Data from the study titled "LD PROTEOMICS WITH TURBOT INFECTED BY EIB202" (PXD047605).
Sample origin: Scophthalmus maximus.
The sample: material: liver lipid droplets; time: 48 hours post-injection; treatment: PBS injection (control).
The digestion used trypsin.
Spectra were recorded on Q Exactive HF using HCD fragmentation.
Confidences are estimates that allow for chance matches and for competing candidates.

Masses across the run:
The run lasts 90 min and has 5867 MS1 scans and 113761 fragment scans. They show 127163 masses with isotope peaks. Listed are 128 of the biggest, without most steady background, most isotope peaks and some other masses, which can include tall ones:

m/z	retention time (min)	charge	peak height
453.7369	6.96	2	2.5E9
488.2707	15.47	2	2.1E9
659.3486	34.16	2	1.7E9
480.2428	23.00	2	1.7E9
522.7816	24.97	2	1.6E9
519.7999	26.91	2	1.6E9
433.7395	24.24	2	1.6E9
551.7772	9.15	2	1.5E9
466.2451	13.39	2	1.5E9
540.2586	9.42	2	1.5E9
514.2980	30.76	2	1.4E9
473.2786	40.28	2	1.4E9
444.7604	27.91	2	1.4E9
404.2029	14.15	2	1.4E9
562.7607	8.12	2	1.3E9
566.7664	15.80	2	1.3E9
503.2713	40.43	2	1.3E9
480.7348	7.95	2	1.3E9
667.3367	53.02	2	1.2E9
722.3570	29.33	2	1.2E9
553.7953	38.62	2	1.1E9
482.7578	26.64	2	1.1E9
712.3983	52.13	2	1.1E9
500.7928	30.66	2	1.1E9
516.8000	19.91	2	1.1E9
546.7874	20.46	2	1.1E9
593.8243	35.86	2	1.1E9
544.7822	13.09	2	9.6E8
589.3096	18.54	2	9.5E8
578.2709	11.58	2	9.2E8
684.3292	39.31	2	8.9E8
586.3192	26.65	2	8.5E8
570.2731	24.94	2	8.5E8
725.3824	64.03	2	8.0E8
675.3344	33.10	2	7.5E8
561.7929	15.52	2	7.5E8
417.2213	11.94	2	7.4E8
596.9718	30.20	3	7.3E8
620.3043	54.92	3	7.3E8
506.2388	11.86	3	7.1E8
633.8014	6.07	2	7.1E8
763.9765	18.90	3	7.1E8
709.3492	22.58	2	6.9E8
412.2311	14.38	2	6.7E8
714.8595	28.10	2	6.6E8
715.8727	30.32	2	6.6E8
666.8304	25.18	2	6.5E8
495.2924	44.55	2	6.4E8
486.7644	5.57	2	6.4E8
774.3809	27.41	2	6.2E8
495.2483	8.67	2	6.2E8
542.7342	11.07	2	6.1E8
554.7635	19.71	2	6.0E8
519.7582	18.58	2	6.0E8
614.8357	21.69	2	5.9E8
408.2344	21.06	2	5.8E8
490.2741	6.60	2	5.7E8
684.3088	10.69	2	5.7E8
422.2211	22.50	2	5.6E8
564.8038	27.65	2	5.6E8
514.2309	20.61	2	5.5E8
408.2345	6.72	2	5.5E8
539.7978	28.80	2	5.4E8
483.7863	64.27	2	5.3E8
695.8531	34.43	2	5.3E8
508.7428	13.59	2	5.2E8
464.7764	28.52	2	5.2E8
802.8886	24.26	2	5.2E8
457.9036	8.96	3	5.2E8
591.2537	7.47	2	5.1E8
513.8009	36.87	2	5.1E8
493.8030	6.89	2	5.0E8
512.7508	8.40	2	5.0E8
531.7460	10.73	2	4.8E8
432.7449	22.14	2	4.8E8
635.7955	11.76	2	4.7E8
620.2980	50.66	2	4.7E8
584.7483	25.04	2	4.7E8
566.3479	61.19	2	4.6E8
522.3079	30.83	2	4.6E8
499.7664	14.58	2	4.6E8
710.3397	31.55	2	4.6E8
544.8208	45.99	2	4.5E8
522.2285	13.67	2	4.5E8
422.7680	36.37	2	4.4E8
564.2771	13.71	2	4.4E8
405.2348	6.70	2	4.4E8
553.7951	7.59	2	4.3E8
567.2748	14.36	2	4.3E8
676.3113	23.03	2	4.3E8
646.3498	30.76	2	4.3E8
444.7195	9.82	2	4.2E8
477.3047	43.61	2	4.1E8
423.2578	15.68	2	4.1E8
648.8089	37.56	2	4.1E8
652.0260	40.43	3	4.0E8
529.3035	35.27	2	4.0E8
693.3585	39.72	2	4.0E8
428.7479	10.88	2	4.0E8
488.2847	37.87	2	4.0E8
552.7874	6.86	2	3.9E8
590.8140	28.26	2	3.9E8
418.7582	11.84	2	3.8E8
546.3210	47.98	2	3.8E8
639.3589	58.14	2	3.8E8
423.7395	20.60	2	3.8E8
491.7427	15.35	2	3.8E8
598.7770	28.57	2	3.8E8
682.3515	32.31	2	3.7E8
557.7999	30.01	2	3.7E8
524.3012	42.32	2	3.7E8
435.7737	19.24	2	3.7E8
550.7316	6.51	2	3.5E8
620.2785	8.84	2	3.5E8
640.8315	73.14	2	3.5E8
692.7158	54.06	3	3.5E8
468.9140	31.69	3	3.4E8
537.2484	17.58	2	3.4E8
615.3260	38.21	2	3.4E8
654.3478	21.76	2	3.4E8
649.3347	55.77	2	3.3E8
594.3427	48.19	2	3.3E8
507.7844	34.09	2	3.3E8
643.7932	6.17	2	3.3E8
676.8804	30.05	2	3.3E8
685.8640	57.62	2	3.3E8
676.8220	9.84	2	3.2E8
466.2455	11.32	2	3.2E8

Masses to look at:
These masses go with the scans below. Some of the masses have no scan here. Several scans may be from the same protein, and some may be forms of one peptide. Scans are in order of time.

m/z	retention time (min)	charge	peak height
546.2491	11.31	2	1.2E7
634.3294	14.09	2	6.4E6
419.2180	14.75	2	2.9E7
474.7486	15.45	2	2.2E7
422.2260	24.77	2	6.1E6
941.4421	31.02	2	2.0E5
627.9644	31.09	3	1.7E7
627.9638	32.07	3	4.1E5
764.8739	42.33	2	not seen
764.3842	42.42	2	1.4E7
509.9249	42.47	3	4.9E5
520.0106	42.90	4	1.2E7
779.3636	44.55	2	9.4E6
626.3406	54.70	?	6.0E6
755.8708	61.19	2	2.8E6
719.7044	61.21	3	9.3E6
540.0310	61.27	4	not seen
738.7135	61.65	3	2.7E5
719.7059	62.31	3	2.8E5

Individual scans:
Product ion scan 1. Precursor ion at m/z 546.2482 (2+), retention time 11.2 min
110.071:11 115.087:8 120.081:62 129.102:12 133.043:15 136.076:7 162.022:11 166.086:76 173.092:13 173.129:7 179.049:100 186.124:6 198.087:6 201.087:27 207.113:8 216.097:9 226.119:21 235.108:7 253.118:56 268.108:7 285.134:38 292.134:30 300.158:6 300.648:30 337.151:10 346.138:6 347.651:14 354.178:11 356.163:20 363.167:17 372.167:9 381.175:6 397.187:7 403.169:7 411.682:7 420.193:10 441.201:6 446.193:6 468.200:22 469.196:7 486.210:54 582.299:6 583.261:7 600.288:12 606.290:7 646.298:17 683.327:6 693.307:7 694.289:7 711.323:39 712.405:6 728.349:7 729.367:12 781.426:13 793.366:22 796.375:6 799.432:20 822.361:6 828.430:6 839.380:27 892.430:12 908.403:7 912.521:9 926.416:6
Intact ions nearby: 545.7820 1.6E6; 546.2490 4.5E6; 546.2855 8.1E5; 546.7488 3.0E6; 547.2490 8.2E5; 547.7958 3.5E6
Peak labels: 166.086 is y1, 253.118 is y2, 381.175 is y3, 606.290 is y5, 285.134 is b2, 372.167 is b3, 486.210 is b4, 583.261 is b5, 292.134 is b5²⁺, 711.323 is b6, 356.163 is b6²⁺, 839.380 is b7, 420.193 is b7²⁺, 926.416 is b8, 235.108 is y2-H2O, 363.167 is y3-H2O, 468.200 is b4-H2O, 693.307 is b6-H2O, 694.289 is b6-NH3, 347.651 is b6-NH3²⁺, 822.361 is b7-NH3, 411.682 is b7-NH3²⁺, 908.403 is b8-H2O, 683.327 is a6, 198.087 is internal-QS-H2O, 216.097 is internal-QS, 226.119 is internal-PQ, 354.178 is internal-PQQ, 110.071 is imm H, 120.081 is imm F
Proposed sequence: FHSNPQQSF
ID confidence: secure, 99%

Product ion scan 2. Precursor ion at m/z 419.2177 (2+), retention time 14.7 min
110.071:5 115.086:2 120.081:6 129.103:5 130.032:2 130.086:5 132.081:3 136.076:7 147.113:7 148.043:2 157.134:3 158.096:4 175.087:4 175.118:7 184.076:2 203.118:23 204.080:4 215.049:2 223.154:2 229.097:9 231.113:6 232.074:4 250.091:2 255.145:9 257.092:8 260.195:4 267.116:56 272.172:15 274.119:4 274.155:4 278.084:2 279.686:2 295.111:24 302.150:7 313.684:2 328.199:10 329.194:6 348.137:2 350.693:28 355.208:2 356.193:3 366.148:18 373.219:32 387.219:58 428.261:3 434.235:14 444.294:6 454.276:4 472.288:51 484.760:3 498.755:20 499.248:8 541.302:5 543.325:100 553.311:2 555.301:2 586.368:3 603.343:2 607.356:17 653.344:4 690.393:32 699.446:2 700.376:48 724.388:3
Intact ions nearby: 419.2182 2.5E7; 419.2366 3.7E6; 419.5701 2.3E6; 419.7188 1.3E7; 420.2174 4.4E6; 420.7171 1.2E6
Peak labels: 175.118 is y1, 272.172 is y2, 373.219 is y3, 472.288 is y4, 543.325 is y5, 690.393 is y6, 295.111 is b2, 366.148 is b3, 255.145 is y2-NH3, 355.208 is y3-H2O, 356.193 is y3-NH3, 454.276 is y4-H2O, 231.113 is b2-CH4SO, 302.150 is b3-CH4SO, 348.137 is b3-H2O, 267.116 is a2, 387.219 is precursor-CH4SO²⁺, 120.081 is imm F
Proposed sequence: M[Oxidation]FAVTPR
ID confidence: secure, 99%

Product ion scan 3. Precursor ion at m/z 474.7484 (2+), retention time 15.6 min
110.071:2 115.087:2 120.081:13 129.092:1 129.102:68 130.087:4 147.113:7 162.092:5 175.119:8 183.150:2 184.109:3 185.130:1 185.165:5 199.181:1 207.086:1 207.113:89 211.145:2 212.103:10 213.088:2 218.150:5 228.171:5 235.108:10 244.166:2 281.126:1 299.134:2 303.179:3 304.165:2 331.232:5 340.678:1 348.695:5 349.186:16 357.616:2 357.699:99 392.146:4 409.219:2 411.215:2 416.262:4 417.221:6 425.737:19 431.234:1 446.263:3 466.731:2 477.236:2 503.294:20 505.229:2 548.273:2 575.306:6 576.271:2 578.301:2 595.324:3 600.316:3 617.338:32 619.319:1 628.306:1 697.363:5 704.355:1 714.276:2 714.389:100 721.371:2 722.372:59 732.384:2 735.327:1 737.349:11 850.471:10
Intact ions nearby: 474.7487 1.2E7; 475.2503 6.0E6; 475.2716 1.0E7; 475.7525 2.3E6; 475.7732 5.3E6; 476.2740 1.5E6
Peak labels: 175.119 is y1, 303.179 is y2, 416.262 is y3, 503.294 is y4, 617.338 is y5, 714.389 is y6, 357.699 is y6²⁺, 431.234 is y7²⁺, 235.108 is b2, 600.316 is y5-NH3, 697.363 is y6-NH3, 348.695 is y6-H2O²⁺, 349.186 is y6-NH3²⁺, 628.306 is b6-H2O, 207.113 is a2, 304.165 is a3, 184.109 is internal-PN-CO, 212.103 is internal-PN, 281.126 is internal-PNS-H2O, 299.134 is internal-PNS, 120.081 is imm F
Proposed sequence: SFPNSLQR
ID confidence: secure, 99%
Likely co-fragmented peptide: VKFEDLAK, 2+, precursor 475.27. Ions: 147.113 is y1, 218.150 is y2, 228.171 is b2, 331.232 is y3, 446.263 is y4, 575.306 is y5, 722.372 is y6, 850.471 is y7

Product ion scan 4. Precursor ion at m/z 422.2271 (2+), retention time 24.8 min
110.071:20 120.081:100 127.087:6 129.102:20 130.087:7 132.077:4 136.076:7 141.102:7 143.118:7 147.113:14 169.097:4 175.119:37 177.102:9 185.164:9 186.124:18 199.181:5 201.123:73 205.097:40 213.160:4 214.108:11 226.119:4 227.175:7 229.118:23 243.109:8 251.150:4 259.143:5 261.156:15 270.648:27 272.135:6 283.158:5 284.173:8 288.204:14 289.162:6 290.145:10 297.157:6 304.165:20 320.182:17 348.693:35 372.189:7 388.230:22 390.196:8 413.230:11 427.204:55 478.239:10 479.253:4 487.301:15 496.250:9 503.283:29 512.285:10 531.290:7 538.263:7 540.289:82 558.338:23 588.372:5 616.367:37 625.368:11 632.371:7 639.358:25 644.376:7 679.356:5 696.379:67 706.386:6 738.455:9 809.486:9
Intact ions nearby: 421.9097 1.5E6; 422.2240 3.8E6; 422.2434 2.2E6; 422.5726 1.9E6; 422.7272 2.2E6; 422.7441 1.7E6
Peak labels: 175.119 is y1, 290.145 is y2, 427.204 is y3, 540.289 is y4, 270.648 is y4²⁺, 639.358 is y5, 320.182 is y5²⁺, 696.379 is y6, 348.693 is y6²⁺, 205.097 is b2, 304.165 is b3, 272.135 is y2-H2O, 679.356 is y6-NH3, 177.102 is a2, 185.164 is internal-VL-CO, 213.160 is internal-VL, 251.150 is internal-LH, 110.071 is imm H, 120.081 is imm F
Proposed sequence: FGVLHDR
ID confidence: secure, 99%

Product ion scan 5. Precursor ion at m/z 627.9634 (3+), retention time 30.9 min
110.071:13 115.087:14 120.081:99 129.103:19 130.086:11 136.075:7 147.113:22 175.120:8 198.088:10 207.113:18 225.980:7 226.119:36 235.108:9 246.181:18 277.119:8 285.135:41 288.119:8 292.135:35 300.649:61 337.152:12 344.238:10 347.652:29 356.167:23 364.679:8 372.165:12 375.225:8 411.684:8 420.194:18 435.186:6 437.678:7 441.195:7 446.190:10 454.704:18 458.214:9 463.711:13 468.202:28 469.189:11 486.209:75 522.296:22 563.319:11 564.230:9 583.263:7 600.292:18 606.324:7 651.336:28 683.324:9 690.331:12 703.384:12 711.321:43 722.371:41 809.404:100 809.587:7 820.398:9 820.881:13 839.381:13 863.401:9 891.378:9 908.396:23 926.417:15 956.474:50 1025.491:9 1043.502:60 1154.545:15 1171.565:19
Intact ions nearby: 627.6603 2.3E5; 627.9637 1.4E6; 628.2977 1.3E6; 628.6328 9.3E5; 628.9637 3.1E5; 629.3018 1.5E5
Relative to scan 1, this peptide measures about 790.39 Da heavier. Recurring here: scan 1's b4, b5, b5²⁺, b6, b6²⁺, b7, b7²⁺ and b8. Moved by the same mass: that scan's y1 to 956.474 (y8 here), y2 to 1043.502 (y9 here), y3 to 1171.565 (y10 here).
Peak labels: 147.113 is y1, 246.181 is y2, 375.225 is y3, 522.296 is y4, 651.336 is y5, 722.371 is y6, 809.404 is y7, 956.474 is y8, 1043.502 is y9, 1171.565 is y10, 285.135 is b2, 372.165 is b3, 486.209 is b4, 583.263 is b5, 292.135 is b5²⁺, 711.321 is b6, 356.167 is b6²⁺, 839.381 is b7, 420.194 is b7²⁺, 926.417 is b8, 463.711 is b8²⁺, 129.103 is y1-H2O, 130.086 is y1-NH3, 1025.491 is y9-H2O, 1154.545 is y10-NH3, 690.331 is y12-NH3²⁺, 468.202 is b4-H2O, 347.652 is b6-NH3²⁺, 411.684 is b7-NH3²⁺, 908.396 is b8-H2O, 454.704 is b8-H2O²⁺, 458.214 is a4, 683.324 is a6, 207.113 is internal-SF-CO, 226.119 is internal-PQ, 235.108 is internal-SF, 277.119 is internal-EF, 288.119 is internal-SAE, 435.186 is internal-FSAE, 110.071 is imm H, 120.081 is imm F
Proposed sequence: FHSNPQQSFSAEFEVK
ID confidence: secure, 99%

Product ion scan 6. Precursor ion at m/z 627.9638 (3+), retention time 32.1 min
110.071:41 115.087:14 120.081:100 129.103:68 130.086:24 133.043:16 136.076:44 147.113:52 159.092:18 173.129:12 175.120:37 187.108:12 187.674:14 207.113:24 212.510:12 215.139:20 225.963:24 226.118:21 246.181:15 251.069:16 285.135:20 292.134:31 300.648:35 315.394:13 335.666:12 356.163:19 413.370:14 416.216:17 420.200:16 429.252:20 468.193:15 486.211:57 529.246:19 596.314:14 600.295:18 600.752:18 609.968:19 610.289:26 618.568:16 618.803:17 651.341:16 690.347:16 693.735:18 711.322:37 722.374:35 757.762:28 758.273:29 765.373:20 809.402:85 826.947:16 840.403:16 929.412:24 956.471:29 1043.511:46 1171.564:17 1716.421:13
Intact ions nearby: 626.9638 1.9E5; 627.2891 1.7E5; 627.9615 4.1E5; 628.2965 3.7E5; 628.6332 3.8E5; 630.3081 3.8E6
Same precursor as scan 5. The peaks in common include scan 5's y1, y2, y5, y6, y7, y8, y9 and y10.
Peak labels: 147.113 is y1, 246.181 is y2, 651.341 is y5, 722.374 is y6, 809.402 is y7, 956.471 is y8, 1043.511 is y9, 1171.564 is y10, 285.135 is b2, 486.211 is b4, 292.134 is b5²⁺, 711.322 is b6, 356.163 is b6²⁺, 420.200 is b7²⁺, 129.103 is y1-H2O, 130.086 is y1-NH3, 468.193 is b4-H2O, 226.118 is internal-PQ, 110.071 is imm H, 120.081 is imm F
Proposed sequence: FHSNPQQSFSAEFEVK
ID confidence: secure, 99%

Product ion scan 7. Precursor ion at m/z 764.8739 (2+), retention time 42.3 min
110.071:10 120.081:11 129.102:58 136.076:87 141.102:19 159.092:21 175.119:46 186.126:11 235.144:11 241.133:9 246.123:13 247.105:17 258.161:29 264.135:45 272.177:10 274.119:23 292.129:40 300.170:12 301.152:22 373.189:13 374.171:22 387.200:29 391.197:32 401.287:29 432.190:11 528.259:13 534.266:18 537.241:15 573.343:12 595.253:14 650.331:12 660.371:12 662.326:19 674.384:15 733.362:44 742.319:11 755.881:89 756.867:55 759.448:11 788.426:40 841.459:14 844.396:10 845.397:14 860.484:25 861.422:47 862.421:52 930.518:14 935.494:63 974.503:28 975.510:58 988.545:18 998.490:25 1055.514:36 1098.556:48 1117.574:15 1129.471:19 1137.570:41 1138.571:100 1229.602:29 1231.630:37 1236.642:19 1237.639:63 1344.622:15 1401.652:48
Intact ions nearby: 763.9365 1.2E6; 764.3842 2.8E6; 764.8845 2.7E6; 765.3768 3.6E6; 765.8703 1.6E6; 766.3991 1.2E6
Peak labels: 175.119 is y1, 387.200 is y3, 534.266 is y4, 662.326 is y5, 733.362 is y6, 861.422 is y7, 974.503 is y8, 1137.570 is y9, 1236.642 is y10, 292.129 is b2, 391.197 is b3, 844.396 is y7-NH3, 274.119 is b2-H2O, 373.189 is b3-H2O, 374.171 is b3-NH3, 264.135 is a2, 120.081 is imm F, 136.076 is imm Y, 845.397 is y7-NH3 M+1, 862.421 is y7 M+1, 975.510 is y8 M+1, 1138.571 is y9 M+1, 1237.639 is y10 M+1
Proposed sequence: QYVYLQAQFPDR isolated at M+1
ID confidence: probable, 85%
Could also be: something unlisted - outside chance, 15%

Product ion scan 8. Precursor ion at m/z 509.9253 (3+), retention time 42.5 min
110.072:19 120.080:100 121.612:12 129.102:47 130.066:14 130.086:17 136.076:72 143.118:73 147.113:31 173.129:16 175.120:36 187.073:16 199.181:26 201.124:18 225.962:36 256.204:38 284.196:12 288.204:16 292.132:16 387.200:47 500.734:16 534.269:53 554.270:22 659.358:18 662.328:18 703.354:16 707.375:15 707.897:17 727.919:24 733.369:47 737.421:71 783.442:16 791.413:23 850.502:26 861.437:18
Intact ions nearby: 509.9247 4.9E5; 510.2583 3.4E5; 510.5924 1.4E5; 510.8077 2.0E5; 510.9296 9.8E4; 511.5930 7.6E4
Peak labels: 175.120 is y1, 387.200 is y3, 534.269 is y4, 662.328 is y5, 733.369 is y6, 861.437 is y7, 292.132 is b2, 554.270 is b4, 120.080 is imm F, 136.076 is imm Y
Proposed sequence: QYVYLQAQFPDR
ID confidence: secure, 99%

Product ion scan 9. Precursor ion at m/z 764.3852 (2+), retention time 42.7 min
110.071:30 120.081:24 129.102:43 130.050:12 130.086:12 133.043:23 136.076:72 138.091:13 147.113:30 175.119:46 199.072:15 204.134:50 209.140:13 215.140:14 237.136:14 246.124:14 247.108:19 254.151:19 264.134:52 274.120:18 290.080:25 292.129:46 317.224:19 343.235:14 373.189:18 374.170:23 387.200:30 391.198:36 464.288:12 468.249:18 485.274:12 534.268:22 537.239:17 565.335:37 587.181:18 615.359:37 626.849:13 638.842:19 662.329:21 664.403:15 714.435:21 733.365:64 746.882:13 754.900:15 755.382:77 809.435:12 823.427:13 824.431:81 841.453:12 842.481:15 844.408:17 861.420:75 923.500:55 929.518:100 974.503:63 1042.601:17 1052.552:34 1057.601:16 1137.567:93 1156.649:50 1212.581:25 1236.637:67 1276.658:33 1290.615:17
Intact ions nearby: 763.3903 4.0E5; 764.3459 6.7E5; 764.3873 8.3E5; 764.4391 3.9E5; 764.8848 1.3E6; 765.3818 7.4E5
The same neutral mass as scan 8, at another charge and at about the same time. The peaks in common include scan 8's b2, y1, y3, y4, y5, y6 and y7.
Peak labels: 175.119 is y1, 387.200 is y3, 534.268 is y4, 662.329 is y5, 733.365 is y6, 861.420 is y7, 974.503 is y8, 1137.567 is y9, 1236.637 is y10, 292.129 is b2, 391.198 is b3, 274.120 is b2-H2O, 373.189 is b3-H2O, 374.170 is b3-NH3, 537.239 is b4-NH3, 264.134 is a2, 755.382 is precursor-H2O²⁺, 120.081 is imm F, 136.076 is imm Y
Proposed sequence: QYVYLQAQFPDR
ID confidence: secure, 99%
Likely co-fragmented peptide: EGEC[Carbamidomethyl]EVC[Carbamidomethyl]VTFLGK, 2+, precursor 764.35. Ions: 147.113 is y1, 204.134 is y2, 464.288 is y4, 565.335 is y5, 664.403 is y6, 824.431 is y7, 923.500 is y8, 1052.552 is y9, 1212.581 is y10

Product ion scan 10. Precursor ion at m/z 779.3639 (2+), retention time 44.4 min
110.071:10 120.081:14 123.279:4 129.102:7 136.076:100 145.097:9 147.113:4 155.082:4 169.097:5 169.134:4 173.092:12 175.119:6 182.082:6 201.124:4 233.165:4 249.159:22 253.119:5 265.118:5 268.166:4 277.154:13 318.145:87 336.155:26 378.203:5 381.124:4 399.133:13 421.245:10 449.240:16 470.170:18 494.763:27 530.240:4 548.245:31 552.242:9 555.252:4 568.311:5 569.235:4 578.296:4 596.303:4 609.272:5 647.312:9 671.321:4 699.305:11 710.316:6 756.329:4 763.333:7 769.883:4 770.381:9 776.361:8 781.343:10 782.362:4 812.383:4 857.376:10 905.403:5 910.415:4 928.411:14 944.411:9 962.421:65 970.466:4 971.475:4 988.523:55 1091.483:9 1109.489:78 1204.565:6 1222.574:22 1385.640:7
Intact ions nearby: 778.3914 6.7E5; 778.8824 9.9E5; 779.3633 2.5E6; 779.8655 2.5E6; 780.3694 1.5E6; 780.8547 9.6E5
Peak labels: 182.082 is y1, 253.119 is y2, 548.245 is y5, 647.312 is y6, 776.361 is y7, 905.403 is y8, 962.421 is y9, 1109.489 is y10, 555.252 is y10²⁺, 1222.574 is y11, 1385.640 is y12, 173.092 is b2, 336.155 is b3, 449.240 is b4, 596.303 is b5, 782.362 is b7, 1204.565 is b11, 530.240 is y5-H2O, 944.411 is y9-H2O, 1091.483 is y10-H2O, 155.082 is b2-H2O, 318.145 is b3-H2O, 578.296 is b5-H2O, 145.097 is a2, 421.245 is a4, 568.311 is a5, 249.159 is internal-YL-CO, 265.118 is internal-TY, 277.154 is internal-YL, 378.203 is internal-TYL, 110.071 is imm H, 120.081 is imm F, 136.076 is imm Y
Proposed sequence: ATYLFGEEVHGTAY
ID confidence: secure, 99%

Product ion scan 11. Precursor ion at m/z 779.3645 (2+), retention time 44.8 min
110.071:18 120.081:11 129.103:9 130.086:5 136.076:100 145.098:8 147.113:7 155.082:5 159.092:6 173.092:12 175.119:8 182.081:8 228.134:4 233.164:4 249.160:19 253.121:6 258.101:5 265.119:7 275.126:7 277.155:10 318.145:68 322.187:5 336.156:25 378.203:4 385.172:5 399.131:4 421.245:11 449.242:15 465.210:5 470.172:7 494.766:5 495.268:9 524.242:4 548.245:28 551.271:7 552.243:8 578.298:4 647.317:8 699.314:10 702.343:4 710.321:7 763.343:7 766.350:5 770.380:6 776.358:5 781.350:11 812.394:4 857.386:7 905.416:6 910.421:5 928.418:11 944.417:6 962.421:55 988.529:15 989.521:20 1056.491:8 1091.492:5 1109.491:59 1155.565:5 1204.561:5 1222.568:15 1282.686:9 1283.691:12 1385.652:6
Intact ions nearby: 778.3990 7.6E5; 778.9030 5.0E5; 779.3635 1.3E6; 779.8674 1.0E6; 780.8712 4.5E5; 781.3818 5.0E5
Same precursor as scan 10 and at about the same time. Shared peaks include scan 10's y5, y6, y7, y8, y9, y10, y11 and y12.
Peak labels: 182.081 is y1, 253.121 is y2, 548.245 is y5, 647.317 is y6, 776.358 is y7, 905.416 is y8, 962.421 is y9, 1109.491 is y10, 1222.568 is y11, 1385.652 is y12, 173.092 is b2, 336.156 is b3, 449.242 is b4, 1204.561 is b11, 944.417 is y9-H2O, 1091.492 is y10-H2O, 155.082 is b2-H2O, 318.145 is b3-H2O, 578.298 is b5-H2O, 145.098 is a2, 421.245 is a4, 249.160 is internal-YL-CO, 265.119 is internal-TY, 277.155 is internal-YL, 378.203 is internal-TYL, 110.071 is imm H, 120.081 is imm F, 136.076 is imm Y
Proposed sequence: ATYLFGEEVHGTAY
ID confidence: secure, 99%

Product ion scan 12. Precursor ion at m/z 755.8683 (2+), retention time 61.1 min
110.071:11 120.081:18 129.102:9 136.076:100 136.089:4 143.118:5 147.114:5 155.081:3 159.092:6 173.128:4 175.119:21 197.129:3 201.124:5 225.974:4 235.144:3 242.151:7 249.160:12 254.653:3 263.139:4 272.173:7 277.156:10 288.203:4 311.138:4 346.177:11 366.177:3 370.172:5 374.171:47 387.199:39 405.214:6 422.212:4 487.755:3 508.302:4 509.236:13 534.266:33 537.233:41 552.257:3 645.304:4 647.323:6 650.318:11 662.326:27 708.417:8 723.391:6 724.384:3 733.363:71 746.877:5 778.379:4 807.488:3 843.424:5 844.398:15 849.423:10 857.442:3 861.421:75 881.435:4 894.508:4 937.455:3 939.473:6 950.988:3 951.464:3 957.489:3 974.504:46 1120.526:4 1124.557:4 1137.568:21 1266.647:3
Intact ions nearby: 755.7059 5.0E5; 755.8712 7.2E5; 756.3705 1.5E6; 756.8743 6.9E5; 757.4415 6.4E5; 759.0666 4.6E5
Relative to scan 8, this peptide measures about 17.03 Da lighter. The peaks in common include scan 8's y1, y3, y4, y5, y6 and y7. Shifted by that mass: scan 8's b4 to 537.233.
Peak labels: 175.119 is y1, 387.199 is y3, 534.266 is y4, 662.326 is y5, 733.363 is y6, 861.421 is y7, 974.504 is y8, 487.755 is y8²⁺, 1137.568 is y9, 374.171 is b3, 537.233 is b4, 650.318 is b5, 778.379 is b6, 370.172 is y3-NH3, 645.304 is y5-NH3, 844.398 is y7-NH3, 422.212 is y7-H2O²⁺, 346.177 is a3, 509.236 is a4, 235.144 is internal-YV-CO, 242.151 is internal-LQ, 249.160 is internal-YL-CO, 263.139 is internal-YV, 277.156 is internal-YL, 405.214 is internal-YLQ, 120.081 is imm F, 136.076 is imm Y
Proposed sequence: [Gln->pyro-Glu]-QYVYLQAQFPDR
ID confidence: secure, 99%

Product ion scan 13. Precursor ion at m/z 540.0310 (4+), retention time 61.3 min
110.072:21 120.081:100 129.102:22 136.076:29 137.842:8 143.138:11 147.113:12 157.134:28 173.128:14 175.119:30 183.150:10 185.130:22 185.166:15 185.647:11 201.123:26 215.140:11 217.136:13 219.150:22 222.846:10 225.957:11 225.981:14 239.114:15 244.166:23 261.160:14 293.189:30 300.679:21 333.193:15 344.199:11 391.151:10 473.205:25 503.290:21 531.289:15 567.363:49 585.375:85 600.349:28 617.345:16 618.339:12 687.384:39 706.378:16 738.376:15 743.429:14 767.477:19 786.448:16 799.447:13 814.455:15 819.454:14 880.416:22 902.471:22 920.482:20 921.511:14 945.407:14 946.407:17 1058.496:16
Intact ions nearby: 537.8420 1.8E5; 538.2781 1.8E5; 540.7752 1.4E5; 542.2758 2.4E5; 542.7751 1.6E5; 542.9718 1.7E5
Peak labels: 147.113 is y1, 333.193 is y2, 503.290 is y4, 600.349 is y5, 300.679 is y5²⁺, 687.384 is y6, 344.199 is y6²⁺, 786.448 is y7, 945.407 is b9, 473.205 is b9²⁺, 1058.496 is b10, 129.102 is y1-H2O, 110.072 is imm H, 136.076 is imm Y
Proposed sequence: SGIHSGDYQLAEIVSPGLWK
ID confidence: probable, 90%

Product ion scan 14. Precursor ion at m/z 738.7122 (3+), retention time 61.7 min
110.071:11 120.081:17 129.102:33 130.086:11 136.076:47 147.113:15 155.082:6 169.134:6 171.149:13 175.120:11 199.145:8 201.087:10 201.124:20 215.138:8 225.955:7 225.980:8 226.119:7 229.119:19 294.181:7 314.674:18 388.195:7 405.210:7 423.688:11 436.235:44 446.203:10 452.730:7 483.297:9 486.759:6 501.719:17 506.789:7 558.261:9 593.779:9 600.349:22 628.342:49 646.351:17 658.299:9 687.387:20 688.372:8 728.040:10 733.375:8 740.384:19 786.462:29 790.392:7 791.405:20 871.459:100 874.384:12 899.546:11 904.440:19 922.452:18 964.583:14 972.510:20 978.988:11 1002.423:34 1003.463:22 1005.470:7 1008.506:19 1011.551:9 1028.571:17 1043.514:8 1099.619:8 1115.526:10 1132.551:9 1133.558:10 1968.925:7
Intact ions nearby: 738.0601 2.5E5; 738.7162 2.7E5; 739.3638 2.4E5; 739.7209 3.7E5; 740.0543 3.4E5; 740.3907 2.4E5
Relative to scan 13, the neutral mass is about 57.02 Da heavier. Shared peaks include scan 13's y1, y5, y6 and y7. Moved by the same mass, divided by the ion's charge: that scan's b9 to 1002.423, b9²⁺ to 501.719, b10 to 1115.526.
Peak labels: 147.113 is y1, 600.349 is y5, 687.387 is y6, 786.462 is y7, 899.546 is y8, 1028.571 is y9, 1099.619 is y10, 978.988 is y17²⁺, 874.384 is b8, 1002.423 is b9, 501.719 is b9²⁺, 1115.526 is b10, 558.261 is b10²⁺, 593.779 is b11²⁺, 658.299 is b12²⁺, 129.102 is y1-H2O, 130.086 is y1-NH3, 1011.551 is y9-NH3, 110.071 is imm H, 136.076 is imm Y
Proposed sequence: SGIH[Carbamidomethyl]SGDYQLAEIVSPGLWK
ID confidence: uncertain, 55%
Could also be: SGIHSGD[Carbamidomethyl]YQLAEIVSPGLWK - outside chance, 5%; [Carbamidomethyl]-SGIHSGDYQLAEIVSPGLWK - outside chance, 5%; something unlisted - outside chance, 35%

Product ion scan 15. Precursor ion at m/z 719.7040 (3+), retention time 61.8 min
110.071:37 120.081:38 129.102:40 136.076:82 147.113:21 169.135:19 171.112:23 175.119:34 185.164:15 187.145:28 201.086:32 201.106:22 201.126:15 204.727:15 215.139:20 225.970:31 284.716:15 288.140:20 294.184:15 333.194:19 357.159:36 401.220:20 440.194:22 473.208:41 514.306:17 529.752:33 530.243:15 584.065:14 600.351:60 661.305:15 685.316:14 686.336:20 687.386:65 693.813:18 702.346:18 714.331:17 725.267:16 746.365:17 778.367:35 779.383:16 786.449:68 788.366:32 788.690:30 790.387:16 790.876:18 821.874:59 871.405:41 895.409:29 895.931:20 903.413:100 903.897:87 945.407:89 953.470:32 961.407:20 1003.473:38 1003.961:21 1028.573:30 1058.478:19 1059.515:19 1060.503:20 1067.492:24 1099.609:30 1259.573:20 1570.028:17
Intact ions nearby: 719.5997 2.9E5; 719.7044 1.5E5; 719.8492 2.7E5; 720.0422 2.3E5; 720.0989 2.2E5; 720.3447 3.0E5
The same neutral mass as scan 13, in a different charge state. Recurring here: scan 13's b9, b9²⁺, b10, y1, y2, y5, y6 and y7.
Peak labels: 147.113 is y1, 333.194 is y2, 600.351 is y5, 687.386 is y6, 786.449 is y7, 1028.573 is y9, 1099.609 is y10, 945.407 is b9, 473.208 is b9²⁺, 1058.478 is b10, 529.752 is b10²⁺, 686.336 is b13²⁺, 779.383 is b15²⁺, 129.102 is y1-H2O, 110.071 is imm H, 136.076 is imm Y
Proposed sequence: SGIHSGDYQLAEIVSPGLWK
ID confidence: probable, 90%

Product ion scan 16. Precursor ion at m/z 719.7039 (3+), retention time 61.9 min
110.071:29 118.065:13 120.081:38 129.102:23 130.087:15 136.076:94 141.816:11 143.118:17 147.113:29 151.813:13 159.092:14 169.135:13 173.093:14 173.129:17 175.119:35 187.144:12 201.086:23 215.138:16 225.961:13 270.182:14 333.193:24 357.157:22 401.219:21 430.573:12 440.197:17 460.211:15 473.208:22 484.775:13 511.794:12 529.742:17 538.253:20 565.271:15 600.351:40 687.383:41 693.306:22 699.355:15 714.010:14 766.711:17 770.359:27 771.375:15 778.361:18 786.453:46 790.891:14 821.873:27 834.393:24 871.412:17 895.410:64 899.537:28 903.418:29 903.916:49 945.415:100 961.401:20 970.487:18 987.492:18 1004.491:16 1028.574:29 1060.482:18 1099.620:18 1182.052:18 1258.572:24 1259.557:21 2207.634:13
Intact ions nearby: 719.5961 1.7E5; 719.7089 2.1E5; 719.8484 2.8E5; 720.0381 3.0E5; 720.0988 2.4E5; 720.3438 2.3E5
Same precursor as scan 15 and at about the same time. The peaks in common include that scan's b9²⁺, y1, y2, y5, y6, y7, y9 and y10.
Peak labels: 147.113 is y1, 333.193 is y2, 600.351 is y5, 687.383 is y6, 786.453 is y7, 899.537 is y8, 1028.574 is y9, 1099.620 is y10, 945.415 is b9, 473.208 is b9²⁺, 565.271 is b11²⁺, 1258.572 is b12, 129.102 is y1-H2O, 130.087 is y1-NH3, 110.071 is imm H, 136.076 is imm Y, 159.092 is imm W
Proposed sequence: SGIHSGDYQLAEIVSPGLWK
ID confidence: probable, 90%

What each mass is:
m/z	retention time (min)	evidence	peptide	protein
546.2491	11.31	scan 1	FHSNPQQSF	Complement component C3 isoform 3 (A0A2U9BPE7)
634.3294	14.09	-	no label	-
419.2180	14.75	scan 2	M[Oxidation]FAVTPR	Complement component C3 isoform 3 (A0A2U9BPE7)
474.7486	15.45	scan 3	SFPNSLQR	Complement component C3 isoform 3 (A0A2U9BPE7)
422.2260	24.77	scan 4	FGVLHDR	Complement component C3 isoform 3 (A0A2U9BPE7)
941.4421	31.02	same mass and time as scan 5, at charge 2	FHSNPQQSFSAEFEVK	Complement component C3 isoform 3 (A0A2U9BPE7)
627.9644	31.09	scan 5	FHSNPQQSFSAEFEVK	Complement component C3 isoform 3 (A0A2U9BPE7)
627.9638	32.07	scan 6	FHSNPQQSFSAEFEVK	Complement component C3 isoform 3 (A0A2U9BPE7)
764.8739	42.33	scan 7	QYVYLQAQFPDR isolated at M+1	Complement component C3 isoform 3 (A0A2U9BPE7)
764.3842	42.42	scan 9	QYVYLQAQFPDR	Complement component C3 isoform 3 (A0A2U9BPE7)
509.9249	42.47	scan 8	QYVYLQAQFPDR	Complement component C3 isoform 3 (A0A2U9BPE7)
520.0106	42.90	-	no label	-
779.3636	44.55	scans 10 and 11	ATYLFGEEVHGTAY	Complement component C3 isoform 3 (A0A2U9BPE7)
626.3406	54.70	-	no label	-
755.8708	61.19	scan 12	[Gln->pyro-Glu]-QYVYLQAQFPDR	Complement component C3 isoform 3 (A0A2U9BPE7)
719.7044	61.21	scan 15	SGIHSGDYQLAEIVSPGLWK	Complement component C3 isoform 3 (A0A2U9BPE7)
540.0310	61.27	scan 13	SGIHSGDYQLAEIVSPGLWK	Complement component C3 isoform 3 (A0A2U9BPE7)
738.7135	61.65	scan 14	SGIH[Carbamidomethyl]SGDYQLAEIVSPGLWK (uncertain)	Complement component C3 isoform 3 (A0A2U9BPE7), if the peptide is right
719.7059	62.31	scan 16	SGIHSGDYQLAEIVSPGLWK	Complement component C3 isoform 3 (A0A2U9BPE7)

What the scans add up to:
- Scans 1, 2, 3, 4, 5, 6, 7, 8, 9, 10, 11, 12, 13, 15 and 16: 8 peptides of Complement component C3 isoform 3 (LOC118312169, A0A2U9BPE7). These scans cover residues 105-116, 150-156, 193-212, 217-232, 263-276, 279-285 and 289-296 of its 1658 residues. Scan 14 may belong here too.